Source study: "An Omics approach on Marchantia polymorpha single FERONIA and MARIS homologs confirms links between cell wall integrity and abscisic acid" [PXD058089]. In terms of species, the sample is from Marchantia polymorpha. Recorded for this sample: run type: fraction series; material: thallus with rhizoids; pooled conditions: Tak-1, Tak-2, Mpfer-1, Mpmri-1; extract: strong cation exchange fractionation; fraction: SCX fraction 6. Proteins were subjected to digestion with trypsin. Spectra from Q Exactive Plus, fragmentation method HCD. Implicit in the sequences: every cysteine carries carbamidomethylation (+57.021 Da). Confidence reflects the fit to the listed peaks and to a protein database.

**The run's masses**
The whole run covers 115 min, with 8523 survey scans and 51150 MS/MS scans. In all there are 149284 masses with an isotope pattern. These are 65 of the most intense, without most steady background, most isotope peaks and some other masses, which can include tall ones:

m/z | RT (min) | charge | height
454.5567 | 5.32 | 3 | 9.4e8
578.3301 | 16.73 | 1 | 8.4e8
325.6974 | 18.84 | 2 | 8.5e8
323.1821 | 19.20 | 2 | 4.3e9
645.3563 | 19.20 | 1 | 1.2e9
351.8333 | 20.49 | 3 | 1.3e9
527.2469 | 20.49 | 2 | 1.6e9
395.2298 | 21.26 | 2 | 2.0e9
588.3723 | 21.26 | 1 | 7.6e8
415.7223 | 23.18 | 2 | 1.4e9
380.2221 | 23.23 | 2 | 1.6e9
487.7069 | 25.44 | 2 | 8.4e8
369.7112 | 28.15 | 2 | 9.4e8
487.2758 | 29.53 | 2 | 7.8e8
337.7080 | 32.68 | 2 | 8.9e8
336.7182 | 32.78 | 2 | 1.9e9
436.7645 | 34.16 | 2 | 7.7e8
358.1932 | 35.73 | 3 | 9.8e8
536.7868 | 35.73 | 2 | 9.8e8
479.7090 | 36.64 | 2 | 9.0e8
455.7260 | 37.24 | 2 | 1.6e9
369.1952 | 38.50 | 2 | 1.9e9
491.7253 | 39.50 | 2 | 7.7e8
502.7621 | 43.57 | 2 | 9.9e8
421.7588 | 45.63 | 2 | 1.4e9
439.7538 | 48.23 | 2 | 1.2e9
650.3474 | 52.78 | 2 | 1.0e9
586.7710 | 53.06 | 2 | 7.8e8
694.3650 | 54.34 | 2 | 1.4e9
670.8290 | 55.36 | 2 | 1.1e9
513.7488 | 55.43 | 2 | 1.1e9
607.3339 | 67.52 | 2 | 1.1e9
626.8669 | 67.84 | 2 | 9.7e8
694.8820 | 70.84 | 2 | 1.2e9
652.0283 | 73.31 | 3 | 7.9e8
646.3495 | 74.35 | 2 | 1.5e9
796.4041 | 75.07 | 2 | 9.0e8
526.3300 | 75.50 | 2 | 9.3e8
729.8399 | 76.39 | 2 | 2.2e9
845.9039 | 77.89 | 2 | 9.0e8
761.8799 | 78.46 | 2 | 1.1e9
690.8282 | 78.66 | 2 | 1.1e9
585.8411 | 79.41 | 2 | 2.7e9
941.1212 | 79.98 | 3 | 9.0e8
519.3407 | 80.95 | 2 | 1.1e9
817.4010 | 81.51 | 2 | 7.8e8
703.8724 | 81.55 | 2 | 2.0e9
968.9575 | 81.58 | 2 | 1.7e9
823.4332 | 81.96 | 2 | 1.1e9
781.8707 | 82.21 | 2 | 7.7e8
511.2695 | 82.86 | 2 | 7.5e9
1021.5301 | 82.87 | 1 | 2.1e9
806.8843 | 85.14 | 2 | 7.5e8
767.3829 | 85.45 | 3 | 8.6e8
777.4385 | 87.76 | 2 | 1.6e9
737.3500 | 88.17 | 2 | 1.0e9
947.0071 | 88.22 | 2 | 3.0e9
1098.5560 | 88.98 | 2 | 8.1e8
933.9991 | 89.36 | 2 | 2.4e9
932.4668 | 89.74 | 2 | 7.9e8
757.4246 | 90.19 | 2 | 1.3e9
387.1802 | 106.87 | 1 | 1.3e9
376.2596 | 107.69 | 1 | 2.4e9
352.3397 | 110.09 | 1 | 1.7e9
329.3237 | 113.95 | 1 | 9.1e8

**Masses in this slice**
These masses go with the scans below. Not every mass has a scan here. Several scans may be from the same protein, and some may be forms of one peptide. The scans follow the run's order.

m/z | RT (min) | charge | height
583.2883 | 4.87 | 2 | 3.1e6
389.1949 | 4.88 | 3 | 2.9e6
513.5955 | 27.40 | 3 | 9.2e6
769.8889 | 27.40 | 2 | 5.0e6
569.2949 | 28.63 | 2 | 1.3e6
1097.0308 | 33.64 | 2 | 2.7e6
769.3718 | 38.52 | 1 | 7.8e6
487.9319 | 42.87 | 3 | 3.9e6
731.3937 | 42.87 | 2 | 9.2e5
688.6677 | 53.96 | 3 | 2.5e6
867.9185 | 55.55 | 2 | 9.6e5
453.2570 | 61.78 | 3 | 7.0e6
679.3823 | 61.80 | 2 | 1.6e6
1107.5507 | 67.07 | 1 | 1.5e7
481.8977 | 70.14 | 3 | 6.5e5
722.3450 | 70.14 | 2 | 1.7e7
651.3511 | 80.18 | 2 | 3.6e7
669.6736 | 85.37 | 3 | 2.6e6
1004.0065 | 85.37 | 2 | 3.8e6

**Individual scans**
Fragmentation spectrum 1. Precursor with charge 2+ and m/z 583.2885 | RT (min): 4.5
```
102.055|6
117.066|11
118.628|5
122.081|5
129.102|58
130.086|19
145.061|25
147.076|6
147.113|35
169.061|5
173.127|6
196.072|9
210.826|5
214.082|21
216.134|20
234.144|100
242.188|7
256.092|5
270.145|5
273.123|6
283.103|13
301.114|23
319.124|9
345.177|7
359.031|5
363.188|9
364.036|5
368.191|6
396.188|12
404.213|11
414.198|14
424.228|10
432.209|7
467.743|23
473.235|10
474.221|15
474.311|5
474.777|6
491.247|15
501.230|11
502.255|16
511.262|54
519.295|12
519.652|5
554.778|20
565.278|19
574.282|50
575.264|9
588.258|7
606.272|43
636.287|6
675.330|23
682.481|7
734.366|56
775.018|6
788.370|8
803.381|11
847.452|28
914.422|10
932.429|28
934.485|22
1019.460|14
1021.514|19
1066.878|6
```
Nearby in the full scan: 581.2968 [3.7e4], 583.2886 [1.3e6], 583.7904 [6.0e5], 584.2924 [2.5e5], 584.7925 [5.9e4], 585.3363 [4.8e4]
Matched peaks: 147.113 = y1 +K | 234.144 = y2 +S | 363.188 = y3 +E | 491.247 = y4 +Q | 606.272 = y5 +D | 734.366 = y6 +K | 847.452 = y7 +L | 424.228 = y7²⁺ | 934.485 = y8 +S | 467.743 = y8²⁺ | 1021.514 = y9 +S | 511.262 = y9²⁺ | 554.778 = y10²⁺ +S | 145.061 = b2 +GS | 319.124 = b4 +SS | 432.209 = b5 +L | 675.330 = b7 +KD | 803.381 = b8 +Q | 932.429 = b9 +E | 1019.460 = b10 +S | 129.102 = y1-H2O | 130.086 = y1-NH3 | 216.134 = y2-H2O | 345.177 = y3-H2O | 473.235 = y4-H2O | 474.221 = y4-NH3 | 588.258 = y5-H2O | 502.255 = y9-H2O²⁺ | 214.082 = b3-H2O | 301.114 = b4-H2O | 414.198 = b5-H2O | 914.422 = b9-H2O | 501.230 = b10-H2O²⁺ | 117.066 = a2 | 404.213 = a5 | 574.282 = precursor-H2O²⁺ | 242.188 = int LK | 102.055 = immonium E
Interpretation: GSSSLKDQESK
Estimated confidence: very high, 99%
Alternatives: nothing close
Source protein: Uncharacterized protein (Mp_1g19980, A0AAF6AS39)

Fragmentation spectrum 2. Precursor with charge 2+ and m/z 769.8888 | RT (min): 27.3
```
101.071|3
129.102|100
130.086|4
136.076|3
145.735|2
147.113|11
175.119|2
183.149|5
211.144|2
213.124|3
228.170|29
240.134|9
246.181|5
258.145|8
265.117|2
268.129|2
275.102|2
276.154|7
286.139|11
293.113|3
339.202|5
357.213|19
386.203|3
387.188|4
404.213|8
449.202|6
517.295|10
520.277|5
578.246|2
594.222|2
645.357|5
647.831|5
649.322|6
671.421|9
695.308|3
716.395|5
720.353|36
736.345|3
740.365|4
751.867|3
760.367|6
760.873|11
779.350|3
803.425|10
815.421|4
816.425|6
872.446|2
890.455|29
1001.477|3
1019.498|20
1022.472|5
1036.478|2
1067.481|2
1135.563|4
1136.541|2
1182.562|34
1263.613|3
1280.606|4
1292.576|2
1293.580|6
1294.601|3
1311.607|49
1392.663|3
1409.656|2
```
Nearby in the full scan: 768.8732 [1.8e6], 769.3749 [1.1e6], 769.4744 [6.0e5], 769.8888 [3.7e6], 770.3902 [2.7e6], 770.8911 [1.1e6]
Matched peaks: 147.113 = y1 +K | 276.154 = y2 +E | 404.213 = y3 +Q | 517.295 = y4 +L | 645.357 = y5 +Q | 716.395 = y6 +A | 803.425 = y7 +S | 890.455 = y8 +S | 1019.498 = y9 +E | 1182.562 = y10 +Y | 1311.607 = y11 +E | 720.353 = y12²⁺ +K | 228.170 = b2 +VK | 357.213 = b3 +E | 520.277 = b4 +Y | 649.322 = b5 +E | 736.345 = b6 +S | 1022.472 = b9 +SAQ | 1135.563 = b10 +L | 1263.613 = b11 +Q | 1392.663 = b12 +E | 129.102 = y1-H2O | 130.086 = y1-NH3 | 258.145 = y2-H2O | 386.203 = y3-H2O | 387.188 = y3-NH3 | 872.446 = y8-H2O | 1001.477 = y9-H2O | 1293.580 = y11-H2O | 211.144 = b2-NH3 | 339.202 = b3-H2O | 760.873 = precursor-H2O²⁺ | 265.117 = int EY-CO | 275.102 = int EY-H2O | 293.113 = int EY | 101.071 = immonium Q | 136.076 = immonium Y
Interpretation: VKEYESSAQLQEK
Estimated confidence: very high, 99%
Alternatives: nothing close
Source protein: Uncharacterized protein (Mp_1g19980, A0AAF6AS39)

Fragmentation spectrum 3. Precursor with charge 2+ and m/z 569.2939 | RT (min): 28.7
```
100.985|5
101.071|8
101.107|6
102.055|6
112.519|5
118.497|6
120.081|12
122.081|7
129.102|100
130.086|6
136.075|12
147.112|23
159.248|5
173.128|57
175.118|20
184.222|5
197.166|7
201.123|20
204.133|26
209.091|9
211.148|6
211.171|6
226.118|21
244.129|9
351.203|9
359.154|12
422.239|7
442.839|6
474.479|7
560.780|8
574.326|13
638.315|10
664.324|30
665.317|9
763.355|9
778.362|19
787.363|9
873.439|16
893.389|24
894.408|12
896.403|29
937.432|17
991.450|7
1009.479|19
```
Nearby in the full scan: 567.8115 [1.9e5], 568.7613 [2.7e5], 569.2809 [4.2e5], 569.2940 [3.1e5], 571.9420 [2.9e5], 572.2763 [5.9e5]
Matched peaks: 147.112 = y1 +K | 204.133 = y2 +G | 351.203 = y3 +F | 422.239 = y4 +A | 638.315 = y6 +SE | 896.403 = y8 +EE | 1009.479 = y9 +L | 129.102 = y1-H2O | 130.086 = y1-NH3 | 101.107 = a1 | 560.780 = precursor-NH3²⁺ | 102.055 = immonium E | 120.081 = immonium F
Interpretation: KLEESEAFGK
Estimated confidence: very high, 99%
Alternatives: nothing close
Source protein: Uncharacterized protein (Mp_1g19980, A0AAF6AS39)
Probably mixed in: DKDNPNMFR, 2+, precursor 568.76. Ions: 175.118 = y1 | 244.129 = b2 | 359.154 = b3 | 664.324 = y5 | 778.362 = y6 | 893.389 = y7

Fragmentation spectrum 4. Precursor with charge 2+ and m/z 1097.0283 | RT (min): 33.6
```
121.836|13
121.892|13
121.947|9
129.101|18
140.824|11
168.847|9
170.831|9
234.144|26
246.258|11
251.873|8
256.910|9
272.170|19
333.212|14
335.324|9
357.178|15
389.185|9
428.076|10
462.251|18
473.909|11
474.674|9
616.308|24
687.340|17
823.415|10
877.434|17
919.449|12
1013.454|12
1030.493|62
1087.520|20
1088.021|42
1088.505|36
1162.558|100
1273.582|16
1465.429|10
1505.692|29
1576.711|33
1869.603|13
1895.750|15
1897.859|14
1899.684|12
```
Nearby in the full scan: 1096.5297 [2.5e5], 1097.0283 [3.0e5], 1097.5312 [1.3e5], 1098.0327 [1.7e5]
Matched peaks: 234.144 = y2 +SK | 333.212 = y3 +V | 462.251 = y4 +E | 877.434 = y8 | 1162.558 = y11 +PST | 1505.692 = y14 +SQQ | 389.185 = b3 +MKE | 616.308 = b5 +QV | 687.340 = b6 +A | 1030.493 = b9 +SQQ | 129.101 = y1-H2O | 1273.582 = y12-NH3 | 1013.454 = b9-NH3 | 1087.520 = precursor-H2O²⁺ | 1088.021 = precursor-NH3²⁺ | 357.178 = int EQV
Interpretation: MKEQVASQQPSTSAQEEVSK with an M+1 precursor
Estimated confidence: high, 90%
Alternatives: nothing close
Source protein: Uncharacterized protein (Mp_1g19980, A0AAF6AS39)

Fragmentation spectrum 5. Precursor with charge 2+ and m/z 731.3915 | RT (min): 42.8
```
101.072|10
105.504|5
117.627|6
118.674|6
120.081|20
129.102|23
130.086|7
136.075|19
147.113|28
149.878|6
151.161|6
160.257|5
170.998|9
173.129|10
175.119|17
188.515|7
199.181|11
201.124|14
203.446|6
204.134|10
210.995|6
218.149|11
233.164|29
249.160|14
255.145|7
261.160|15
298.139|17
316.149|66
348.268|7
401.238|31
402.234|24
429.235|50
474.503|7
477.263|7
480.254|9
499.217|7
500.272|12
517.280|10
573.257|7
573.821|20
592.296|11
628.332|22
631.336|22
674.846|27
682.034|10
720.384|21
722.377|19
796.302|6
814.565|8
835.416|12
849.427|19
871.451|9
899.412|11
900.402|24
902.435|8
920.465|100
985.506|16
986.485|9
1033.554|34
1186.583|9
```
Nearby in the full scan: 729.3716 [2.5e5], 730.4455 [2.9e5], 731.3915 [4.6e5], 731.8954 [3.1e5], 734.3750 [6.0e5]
Matched peaks: 147.113 = y1 +K | 218.149 = y2 +A | 477.263 = y5 +ATS | 592.296 = y6 +D | 720.384 = y7 +K | 849.427 = y8 +E | 920.465 = y9 +A | 1033.554 = y10 +I | 517.280 = y10²⁺ | 573.821 = y11²⁺ +L | 631.336 = y12²⁺ +D | 674.846 = y13²⁺ +S | 201.124 = b2 +IS | 316.149 = b3 +D | 429.235 = b4 +L | 985.506 = b9 | 129.102 = y1-H2O | 130.086 = y1-NH3 | 298.139 = b3-H2O | 173.129 = a2 | 401.238 = a4 | 722.377 = precursor-H2O²⁺
Interpretation: ISDLIAEKDATSAK
Estimated confidence: very high, 99%
Alternatives: nothing close
Source protein: Uncharacterized protein (Mp_1g19980, A0AAF6AS39)

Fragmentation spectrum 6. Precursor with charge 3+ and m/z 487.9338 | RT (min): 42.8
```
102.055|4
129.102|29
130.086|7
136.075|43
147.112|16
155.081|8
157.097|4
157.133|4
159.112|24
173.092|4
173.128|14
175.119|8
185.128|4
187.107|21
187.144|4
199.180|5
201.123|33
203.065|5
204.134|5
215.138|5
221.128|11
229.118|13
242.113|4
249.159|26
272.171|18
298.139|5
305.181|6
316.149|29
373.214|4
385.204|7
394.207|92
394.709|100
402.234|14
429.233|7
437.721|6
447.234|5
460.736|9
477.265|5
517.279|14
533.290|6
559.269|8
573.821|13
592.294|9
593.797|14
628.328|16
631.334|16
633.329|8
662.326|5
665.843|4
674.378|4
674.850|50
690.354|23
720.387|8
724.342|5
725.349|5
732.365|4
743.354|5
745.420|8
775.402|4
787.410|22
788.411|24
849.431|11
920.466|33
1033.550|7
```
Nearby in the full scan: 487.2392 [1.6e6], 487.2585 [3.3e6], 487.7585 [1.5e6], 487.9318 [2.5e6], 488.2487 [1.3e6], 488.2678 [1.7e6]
The same neutral mass as scan 5, at another charge and at about the same time. Shared peaks include that scan's y7, y8, y9, y10, y10²⁺, y11²⁺, y12²⁺ and y13²⁺.
Matched peaks: 147.112 = y1 +K | 305.181 = y3 +SA | 477.265 = y5 +AT | 592.294 = y6 +D | 720.387 = y7 +K | 849.431 = y8 +E | 920.466 = y9 +A | 460.736 = y9²⁺ | 1033.550 = y10 +I | 517.279 = y10²⁺ | 573.821 = y11²⁺ +L | 631.334 = y12²⁺ +D | 674.850 = y13²⁺ +S | 201.123 = b2 +IS | 316.149 = b3 +D | 429.233 = b4 +L | 129.102 = y1-H2O | 130.086 = y1-NH3 | 665.843 = y13-H2O²⁺ | 298.139 = b3-H2O | 173.128 = a2 | 102.055 = immonium E
Interpretation: ISDLIAEKDATSAK
Estimated confidence: very high, 99%
Alternatives: nothing close
Source protein: Uncharacterized protein (Mp_1g19980, A0AAF6AS39)

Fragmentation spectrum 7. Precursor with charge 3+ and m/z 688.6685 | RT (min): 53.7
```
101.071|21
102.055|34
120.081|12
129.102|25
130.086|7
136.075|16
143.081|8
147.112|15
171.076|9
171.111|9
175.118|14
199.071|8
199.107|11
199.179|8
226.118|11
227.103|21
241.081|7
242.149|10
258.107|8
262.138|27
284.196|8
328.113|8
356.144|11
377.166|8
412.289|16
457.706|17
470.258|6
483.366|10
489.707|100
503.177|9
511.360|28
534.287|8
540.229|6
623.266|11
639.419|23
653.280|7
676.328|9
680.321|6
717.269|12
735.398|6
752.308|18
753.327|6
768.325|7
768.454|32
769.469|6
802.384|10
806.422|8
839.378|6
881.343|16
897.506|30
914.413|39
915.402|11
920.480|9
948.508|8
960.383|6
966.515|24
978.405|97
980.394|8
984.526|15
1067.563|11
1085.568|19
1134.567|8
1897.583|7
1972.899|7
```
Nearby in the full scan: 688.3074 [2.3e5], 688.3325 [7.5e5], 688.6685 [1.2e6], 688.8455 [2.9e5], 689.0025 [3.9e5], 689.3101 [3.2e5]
Matched peaks: 147.112 = y1 +K | 262.138 = y2 +D | 377.166 = y3 +D | 623.266 = y5 +M[+15.9949]V | 752.308 = y6 +E | 881.343 = y7 +E | 978.405 = y8 +P | 489.707 = y8²⁺ | 540.229 = y9²⁺ +T | 412.289 = b4 | 511.360 = b5 +V | 639.419 = b6 +Q | 768.454 = b7 +E | 897.506 = b8 +E | 984.526 = b9 +S | 1085.568 = b10 +T | 129.102 = y1-H2O | 130.086 = y1-NH3 | 960.383 = y8-H2O | 457.706 = y8-CH4SO²⁺ | 966.515 = b9-H2O | 1067.563 = b10-H2O | 534.287 = b10-H2O²⁺ | 483.366 = a5 | 171.111 = int GL | 199.107 = int TP | 227.103 = int PE | 258.107 = int QE | 284.196 = int GLL | 356.144 = int PEE | 470.258 = int LVQE | 503.177 = int PEEM[+15.9949] | 717.269 = int PEEM[+15.9949]VD | 101.071 = immonium Q | 102.055 = immonium E
Interpretation: KGLLVQEESTPEEM[+15.9949]VDDK with an M+1 precursor
Estimated confidence: very high, 99%
Alternatives: nothing close
Source protein: Uncharacterized protein (Mp_1g19980, A0AAF6AS39)

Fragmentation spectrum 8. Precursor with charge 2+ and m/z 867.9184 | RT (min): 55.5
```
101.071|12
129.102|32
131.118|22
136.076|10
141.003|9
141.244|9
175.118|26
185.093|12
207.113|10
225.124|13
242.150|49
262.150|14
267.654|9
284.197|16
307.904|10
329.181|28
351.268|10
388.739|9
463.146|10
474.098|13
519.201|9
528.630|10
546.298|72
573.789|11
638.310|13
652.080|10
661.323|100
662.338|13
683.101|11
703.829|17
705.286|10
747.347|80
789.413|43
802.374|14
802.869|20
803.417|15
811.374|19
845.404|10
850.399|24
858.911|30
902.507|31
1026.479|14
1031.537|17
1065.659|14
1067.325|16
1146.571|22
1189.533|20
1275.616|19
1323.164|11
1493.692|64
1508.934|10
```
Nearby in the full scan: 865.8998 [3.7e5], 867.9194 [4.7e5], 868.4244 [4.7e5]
Matched peaks: 175.118 = y1 +R | 262.150 = y2 +S | 546.298 = y5 +GNL | 661.323 = y6 +N[+0.9840] | 789.413 = y7 +K | 902.507 = y8 +L | 1031.537 = y9 +E | 1146.571 = y10 +D | 573.789 = y10²⁺ | 1275.616 = y11 +E | 638.310 = y11²⁺ | 703.829 = y12²⁺ +M | 1493.692 = y13 +S | 747.347 = y13²⁺ | 811.374 = y14²⁺ +Q | 242.150 = b2 +LQ | 329.181 = b3 +S | 1189.533 = b10 | 802.374 = y14-H2O²⁺ | 802.869 = y14-NH3²⁺ | 225.124 = b2-NH3 | 858.911 = precursor-H2O²⁺ | 463.146 = int SMED | 101.071 = immonium Q
Interpretation: LQSMEDELKN[+0.9840]GNLSR
Estimated confidence: very high, 99%
Alternatives: nothing close
Source protein: Uncharacterized protein (Mp_1g19980, A0AAF6AS39)

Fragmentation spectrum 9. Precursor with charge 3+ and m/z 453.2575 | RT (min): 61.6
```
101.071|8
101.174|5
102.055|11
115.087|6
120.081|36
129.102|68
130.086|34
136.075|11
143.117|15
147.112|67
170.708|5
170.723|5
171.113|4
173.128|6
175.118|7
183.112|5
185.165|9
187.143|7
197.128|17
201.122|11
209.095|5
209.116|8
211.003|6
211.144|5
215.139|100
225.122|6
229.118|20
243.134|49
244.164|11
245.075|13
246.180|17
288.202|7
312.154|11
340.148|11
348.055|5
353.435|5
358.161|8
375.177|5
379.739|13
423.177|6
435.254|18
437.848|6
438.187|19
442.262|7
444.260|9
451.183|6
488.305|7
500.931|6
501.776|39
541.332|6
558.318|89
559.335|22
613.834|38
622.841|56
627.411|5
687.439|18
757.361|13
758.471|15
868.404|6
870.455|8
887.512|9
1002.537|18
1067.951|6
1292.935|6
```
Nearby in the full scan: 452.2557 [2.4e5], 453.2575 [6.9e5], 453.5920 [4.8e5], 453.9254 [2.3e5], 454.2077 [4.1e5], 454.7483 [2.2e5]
Matched peaks: 147.112 = y1 +K | 246.180 = y2 +V | 488.305 = y4 +EI | 559.335 = y5 +A | 687.439 = y6 +K | 758.471 = y7 +A | 379.739 = y7²⁺ | 887.512 = y8 +E | 444.260 = y8²⁺ | 1002.537 = y9 +D | 501.776 = y9²⁺ | 558.318 = y10²⁺ +L | 622.841 = y11²⁺ +E | 243.134 = b2 +LE | 870.455 = b8 | 129.102 = y1-H2O | 130.086 = y1-NH3 | 541.332 = y5-H2O | 435.254 = y8-H2O²⁺ | 613.834 = y11-H2O²⁺ | 225.122 = b2-H2O | 215.139 = a2 | 201.122 = int LD-CO | 229.118 = int LD | 245.075 = int DE | 340.148 = int ELD-H2O | 358.161 = int ELD | 442.262 = int KAEI | 102.055 = immonium E
Interpretation: LELDEAKAEIVK
Estimated confidence: very high, 99%
Alternatives: nothing close
Source protein: Uncharacterized protein (Mp_1g19980, A0AAF6AS39)

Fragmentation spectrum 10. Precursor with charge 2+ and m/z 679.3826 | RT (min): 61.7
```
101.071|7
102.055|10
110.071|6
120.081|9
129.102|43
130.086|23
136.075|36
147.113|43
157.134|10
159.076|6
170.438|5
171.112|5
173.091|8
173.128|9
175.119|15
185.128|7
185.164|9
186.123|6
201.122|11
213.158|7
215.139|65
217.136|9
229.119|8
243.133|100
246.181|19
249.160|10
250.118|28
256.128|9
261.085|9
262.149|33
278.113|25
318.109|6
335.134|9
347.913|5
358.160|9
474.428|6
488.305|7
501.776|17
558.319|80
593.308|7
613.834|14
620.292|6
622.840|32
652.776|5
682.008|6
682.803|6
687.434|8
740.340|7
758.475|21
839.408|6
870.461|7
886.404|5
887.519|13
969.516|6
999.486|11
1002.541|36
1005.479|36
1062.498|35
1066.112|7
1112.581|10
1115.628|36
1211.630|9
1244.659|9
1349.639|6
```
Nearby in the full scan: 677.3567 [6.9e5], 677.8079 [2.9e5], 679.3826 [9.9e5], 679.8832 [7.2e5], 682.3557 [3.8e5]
The same neutral mass as scan 9, at another charge and at about the same time. Shared peaks include scan 9's y4, y6, y7, y8, y9, y9²⁺, y10²⁺ and y11²⁺.
Matched peaks: 147.113 = y1 +K | 246.181 = y2 +V | 488.305 = y4 +EI | 687.434 = y6 +KA | 758.475 = y7 +A | 887.519 = y8 +E | 1002.541 = y9 +D | 501.776 = y9²⁺ | 1115.628 = y10 +L | 558.319 = y10²⁺ | 1244.659 = y11 +E | 622.840 = y11²⁺ | 243.133 = b2 +LE | 870.461 = b8 | 999.486 = b9 +E | 1112.581 = b10 +I | 129.102 = y1-H2O | 130.086 = y1-NH3 | 613.834 = y11-H2O²⁺ | 215.139 = a2 | 185.164 = int IV-CO | 201.122 = int LD-CO | 213.158 = int IV | 229.119 = int LD | 358.160 = int ELD | 102.055 = immonium E
Interpretation: LELDEAKAEIVK
Estimated confidence: very high, 99%
Alternatives: nothing close
Source protein: Uncharacterized protein (Mp_1g19980, A0AAF6AS39)

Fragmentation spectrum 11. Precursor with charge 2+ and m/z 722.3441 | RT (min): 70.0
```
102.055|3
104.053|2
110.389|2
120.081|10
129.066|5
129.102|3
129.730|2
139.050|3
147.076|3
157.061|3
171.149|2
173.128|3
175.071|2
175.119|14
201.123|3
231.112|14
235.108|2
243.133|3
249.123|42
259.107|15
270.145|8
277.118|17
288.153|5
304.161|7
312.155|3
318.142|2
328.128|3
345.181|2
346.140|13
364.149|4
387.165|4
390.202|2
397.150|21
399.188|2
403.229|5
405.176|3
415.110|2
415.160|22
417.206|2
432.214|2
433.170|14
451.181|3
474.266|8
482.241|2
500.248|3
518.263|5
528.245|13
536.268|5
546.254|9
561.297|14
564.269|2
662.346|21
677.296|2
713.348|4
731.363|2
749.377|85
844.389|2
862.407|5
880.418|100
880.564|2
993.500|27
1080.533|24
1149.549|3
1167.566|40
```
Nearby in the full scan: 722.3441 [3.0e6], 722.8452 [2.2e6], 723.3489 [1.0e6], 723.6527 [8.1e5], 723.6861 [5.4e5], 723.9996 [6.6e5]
Matched peaks: 175.119 = y1 +R | 304.161 = y2 +E | 403.229 = y3 +V | 474.266 = y4 +A | 561.297 = y5 +S | 662.346 = y6 +T | 749.377 = y7 +S | 880.418 = y8 +M | 993.500 = y9 +L | 1080.533 = y10 +S | 1167.566 = y11 +S | 277.118 = b2 +EF | 364.149 = b3 +S | 451.181 = b4 +S | 564.269 = b5 +L | 731.363 = y7-H2O | 862.407 = y8-H2O | 1149.549 = y11-H2O | 259.107 = b2-H2O | 346.140 = b3-H2O | 433.170 = b4-H2O | 546.254 = b5-H2O | 677.296 = b6-H2O | 102.055 = a1 | 249.123 = a2 | 536.268 = a5 | 147.076 = int SS-CO | 157.061 = int SS-H2O | 173.128 = int SL-CO | 175.071 = int SS | 201.123 = int SL | 235.108 = int FS | 270.145 = int SSL-H2O | 288.153 = int SSL | 104.053 = immonium M | 120.081 = immonium F
Interpretation: EFSSLMSTSAVER
Estimated confidence: very high, 99%
Alternatives: nothing close
Source protein: Uncharacterized protein (Mp_1g19980, A0AAF6AS39)

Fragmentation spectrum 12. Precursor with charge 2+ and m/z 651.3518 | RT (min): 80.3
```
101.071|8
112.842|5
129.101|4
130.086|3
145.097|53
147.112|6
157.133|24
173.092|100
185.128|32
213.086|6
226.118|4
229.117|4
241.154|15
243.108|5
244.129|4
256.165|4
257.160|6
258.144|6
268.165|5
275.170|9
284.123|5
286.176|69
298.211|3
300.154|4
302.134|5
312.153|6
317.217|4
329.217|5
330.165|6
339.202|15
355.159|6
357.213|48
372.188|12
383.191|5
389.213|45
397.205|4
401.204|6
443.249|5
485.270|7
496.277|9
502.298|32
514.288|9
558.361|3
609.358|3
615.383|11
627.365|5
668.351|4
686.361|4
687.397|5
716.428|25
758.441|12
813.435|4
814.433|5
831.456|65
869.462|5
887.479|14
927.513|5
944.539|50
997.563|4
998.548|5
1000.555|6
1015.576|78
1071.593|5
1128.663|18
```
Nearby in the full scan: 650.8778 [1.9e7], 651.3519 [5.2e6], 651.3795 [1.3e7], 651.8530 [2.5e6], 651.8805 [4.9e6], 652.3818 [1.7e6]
Matched peaks: 147.112 = y1 +K | 317.217 = y3 +GL | 558.361 = y5 +LQ | 687.397 = y6 +E | 758.441 = y7 +A | 887.479 = y8 +E | 1000.555 = y9 +L | 1071.593 = y10 +A | 302.134 = b3 +ETA | 129.101 = y1-H2O | 130.086 = y1-NH3 | 869.462 = y8-H2O | 213.086 = b2-H2O | 284.123 = b3-H2O | 397.205 = b4-H2O | 101.071 = immonium Q
Interpretation: ETALEAELQGLK
Estimated confidence: high, 90%
Alternatives: nothing close
Source protein: Uncharacterized protein (Mp_1g19980, A0AAF6AS39)
Probably mixed in: TAIAIDTILNQK, 2+, precursor 650.88. Ions: 173.092 = b2 | 275.170 = y2 | 286.176 = b3 | 357.213 = b4 | 389.213 = y3 | 502.298 = y4 | 615.383 = y5 | 716.428 = y6 | 831.456 = y7 | 944.539 = y8 | 1015.576 = y9 | 1128.663 = y10

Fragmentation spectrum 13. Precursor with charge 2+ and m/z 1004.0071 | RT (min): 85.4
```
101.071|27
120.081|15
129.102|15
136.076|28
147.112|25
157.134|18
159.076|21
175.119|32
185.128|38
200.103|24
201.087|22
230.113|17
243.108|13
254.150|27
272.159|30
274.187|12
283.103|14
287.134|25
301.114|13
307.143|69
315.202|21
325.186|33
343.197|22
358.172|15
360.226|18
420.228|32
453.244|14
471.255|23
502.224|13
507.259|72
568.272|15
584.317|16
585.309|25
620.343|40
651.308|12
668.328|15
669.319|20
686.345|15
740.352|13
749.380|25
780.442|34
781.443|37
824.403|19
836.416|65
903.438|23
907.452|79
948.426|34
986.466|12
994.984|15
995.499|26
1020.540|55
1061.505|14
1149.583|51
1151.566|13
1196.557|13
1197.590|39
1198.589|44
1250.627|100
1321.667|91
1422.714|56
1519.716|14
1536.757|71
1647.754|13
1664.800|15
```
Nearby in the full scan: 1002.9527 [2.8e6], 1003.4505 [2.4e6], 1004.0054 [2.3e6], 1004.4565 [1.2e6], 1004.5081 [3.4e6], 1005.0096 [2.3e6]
Matched peaks: 147.112 = y1 +K | 307.143 = y2 +C | 420.228 = y3 +L | 507.259 = y4 +S | 620.343 = y5 +L | 749.380 = y6 +E | 836.416 = y7 +S | 907.452 = y8 +A | 1020.540 = y9 +L | 1149.583 = y10 +E | 1250.627 = y11 +T | 1321.667 = y12 +A | 1422.714 = y13 +T | 1536.757 = y14 +N | 1664.800 = y15 +Q | 185.128 = b2 +LA | 272.159 = b3 +S | 343.197 = b4 +A | 471.255 = b5 +Q | 686.345 = b7 +NT | 129.102 = y1-H2O | 1519.716 = y14-NH3 | 824.403 = y15-NH3²⁺ | 903.438 = y17-NH3²⁺ | 254.150 = b3-H2O | 325.186 = b4-H2O | 453.244 = b5-H2O | 568.272 = b6-NH3 | 668.328 = b7-H2O | 669.319 = b7-NH3 | 740.352 = b8-NH3 | 157.134 = a2 | 315.202 = a4 | 995.499 = precursor-NH3²⁺ | 159.076 = int AS | 200.103 = int AQ | 230.113 = int ASA | 243.108 = int QN | 287.134 = int SAQ | 358.172 = int ASAQ | 101.071 = immonium Q
Interpretation: LASAQNTATELASELSLCK
Estimated confidence: very high, 99%
Alternatives: nothing close
Source protein: Uncharacterized protein (Mp_1g19980, A0AAF6AS39)

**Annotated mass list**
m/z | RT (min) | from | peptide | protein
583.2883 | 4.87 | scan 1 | GSSSLKDQESK | Uncharacterized protein (A0AAF6AS39)
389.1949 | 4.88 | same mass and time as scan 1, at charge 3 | GSSSLKDQESK | Uncharacterized protein (A0AAF6AS39)
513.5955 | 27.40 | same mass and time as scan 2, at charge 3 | VKEYESSAQLQEK | Uncharacterized protein (A0AAF6AS39)
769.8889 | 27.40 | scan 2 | VKEYESSAQLQEK | Uncharacterized protein (A0AAF6AS39)
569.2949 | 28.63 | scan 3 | KLEESEAFGK | Uncharacterized protein (A0AAF6AS39)
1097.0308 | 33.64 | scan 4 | MKEQVASQQPSTSAQEEVSK with an M+1 precursor | Uncharacterized protein (A0AAF6AS39)
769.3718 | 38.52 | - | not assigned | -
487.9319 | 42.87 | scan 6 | ISDLIAEKDATSAK | Uncharacterized protein (A0AAF6AS39)
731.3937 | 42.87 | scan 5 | ISDLIAEKDATSAK | Uncharacterized protein (A0AAF6AS39)
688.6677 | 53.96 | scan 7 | KGLLVQEESTPEEM[+15.9949]VDDK with an M+1 precursor | Uncharacterized protein (A0AAF6AS39)
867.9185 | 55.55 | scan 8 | LQSMEDELKN[+0.9840]GNLSR | Uncharacterized protein (A0AAF6AS39)
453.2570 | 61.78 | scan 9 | LELDEAKAEIVK | Uncharacterized protein (A0AAF6AS39)
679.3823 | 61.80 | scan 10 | LELDEAKAEIVK | Uncharacterized protein (A0AAF6AS39)
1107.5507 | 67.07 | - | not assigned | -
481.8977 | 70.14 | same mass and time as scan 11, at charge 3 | EFSSLMSTSAVER | Uncharacterized protein (A0AAF6AS39)
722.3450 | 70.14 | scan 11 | EFSSLMSTSAVER | Uncharacterized protein (A0AAF6AS39)
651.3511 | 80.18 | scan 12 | ETALEAELQGLK | Uncharacterized protein (A0AAF6AS39)
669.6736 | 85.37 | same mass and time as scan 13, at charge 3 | LASAQNTATELASELSLCK | Uncharacterized protein (A0AAF6AS39)
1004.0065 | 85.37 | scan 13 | LASAQNTATELASELSLCK | Uncharacterized protein (A0AAF6AS39)

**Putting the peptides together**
- Scans 1, 2, 3, 4, 5, 6, 7, 8, 9, 10, 11, 12 and 13: 11 peptides of Uncharacterized protein (Mp_1g19980, A0AAF6AS39). These scans cover residues 580-592, 627-649, 741-755, 762-780, 782-791, 824-836, 843-856, 886-897, 990-1009 and 1057-1074 of its 1114 residues.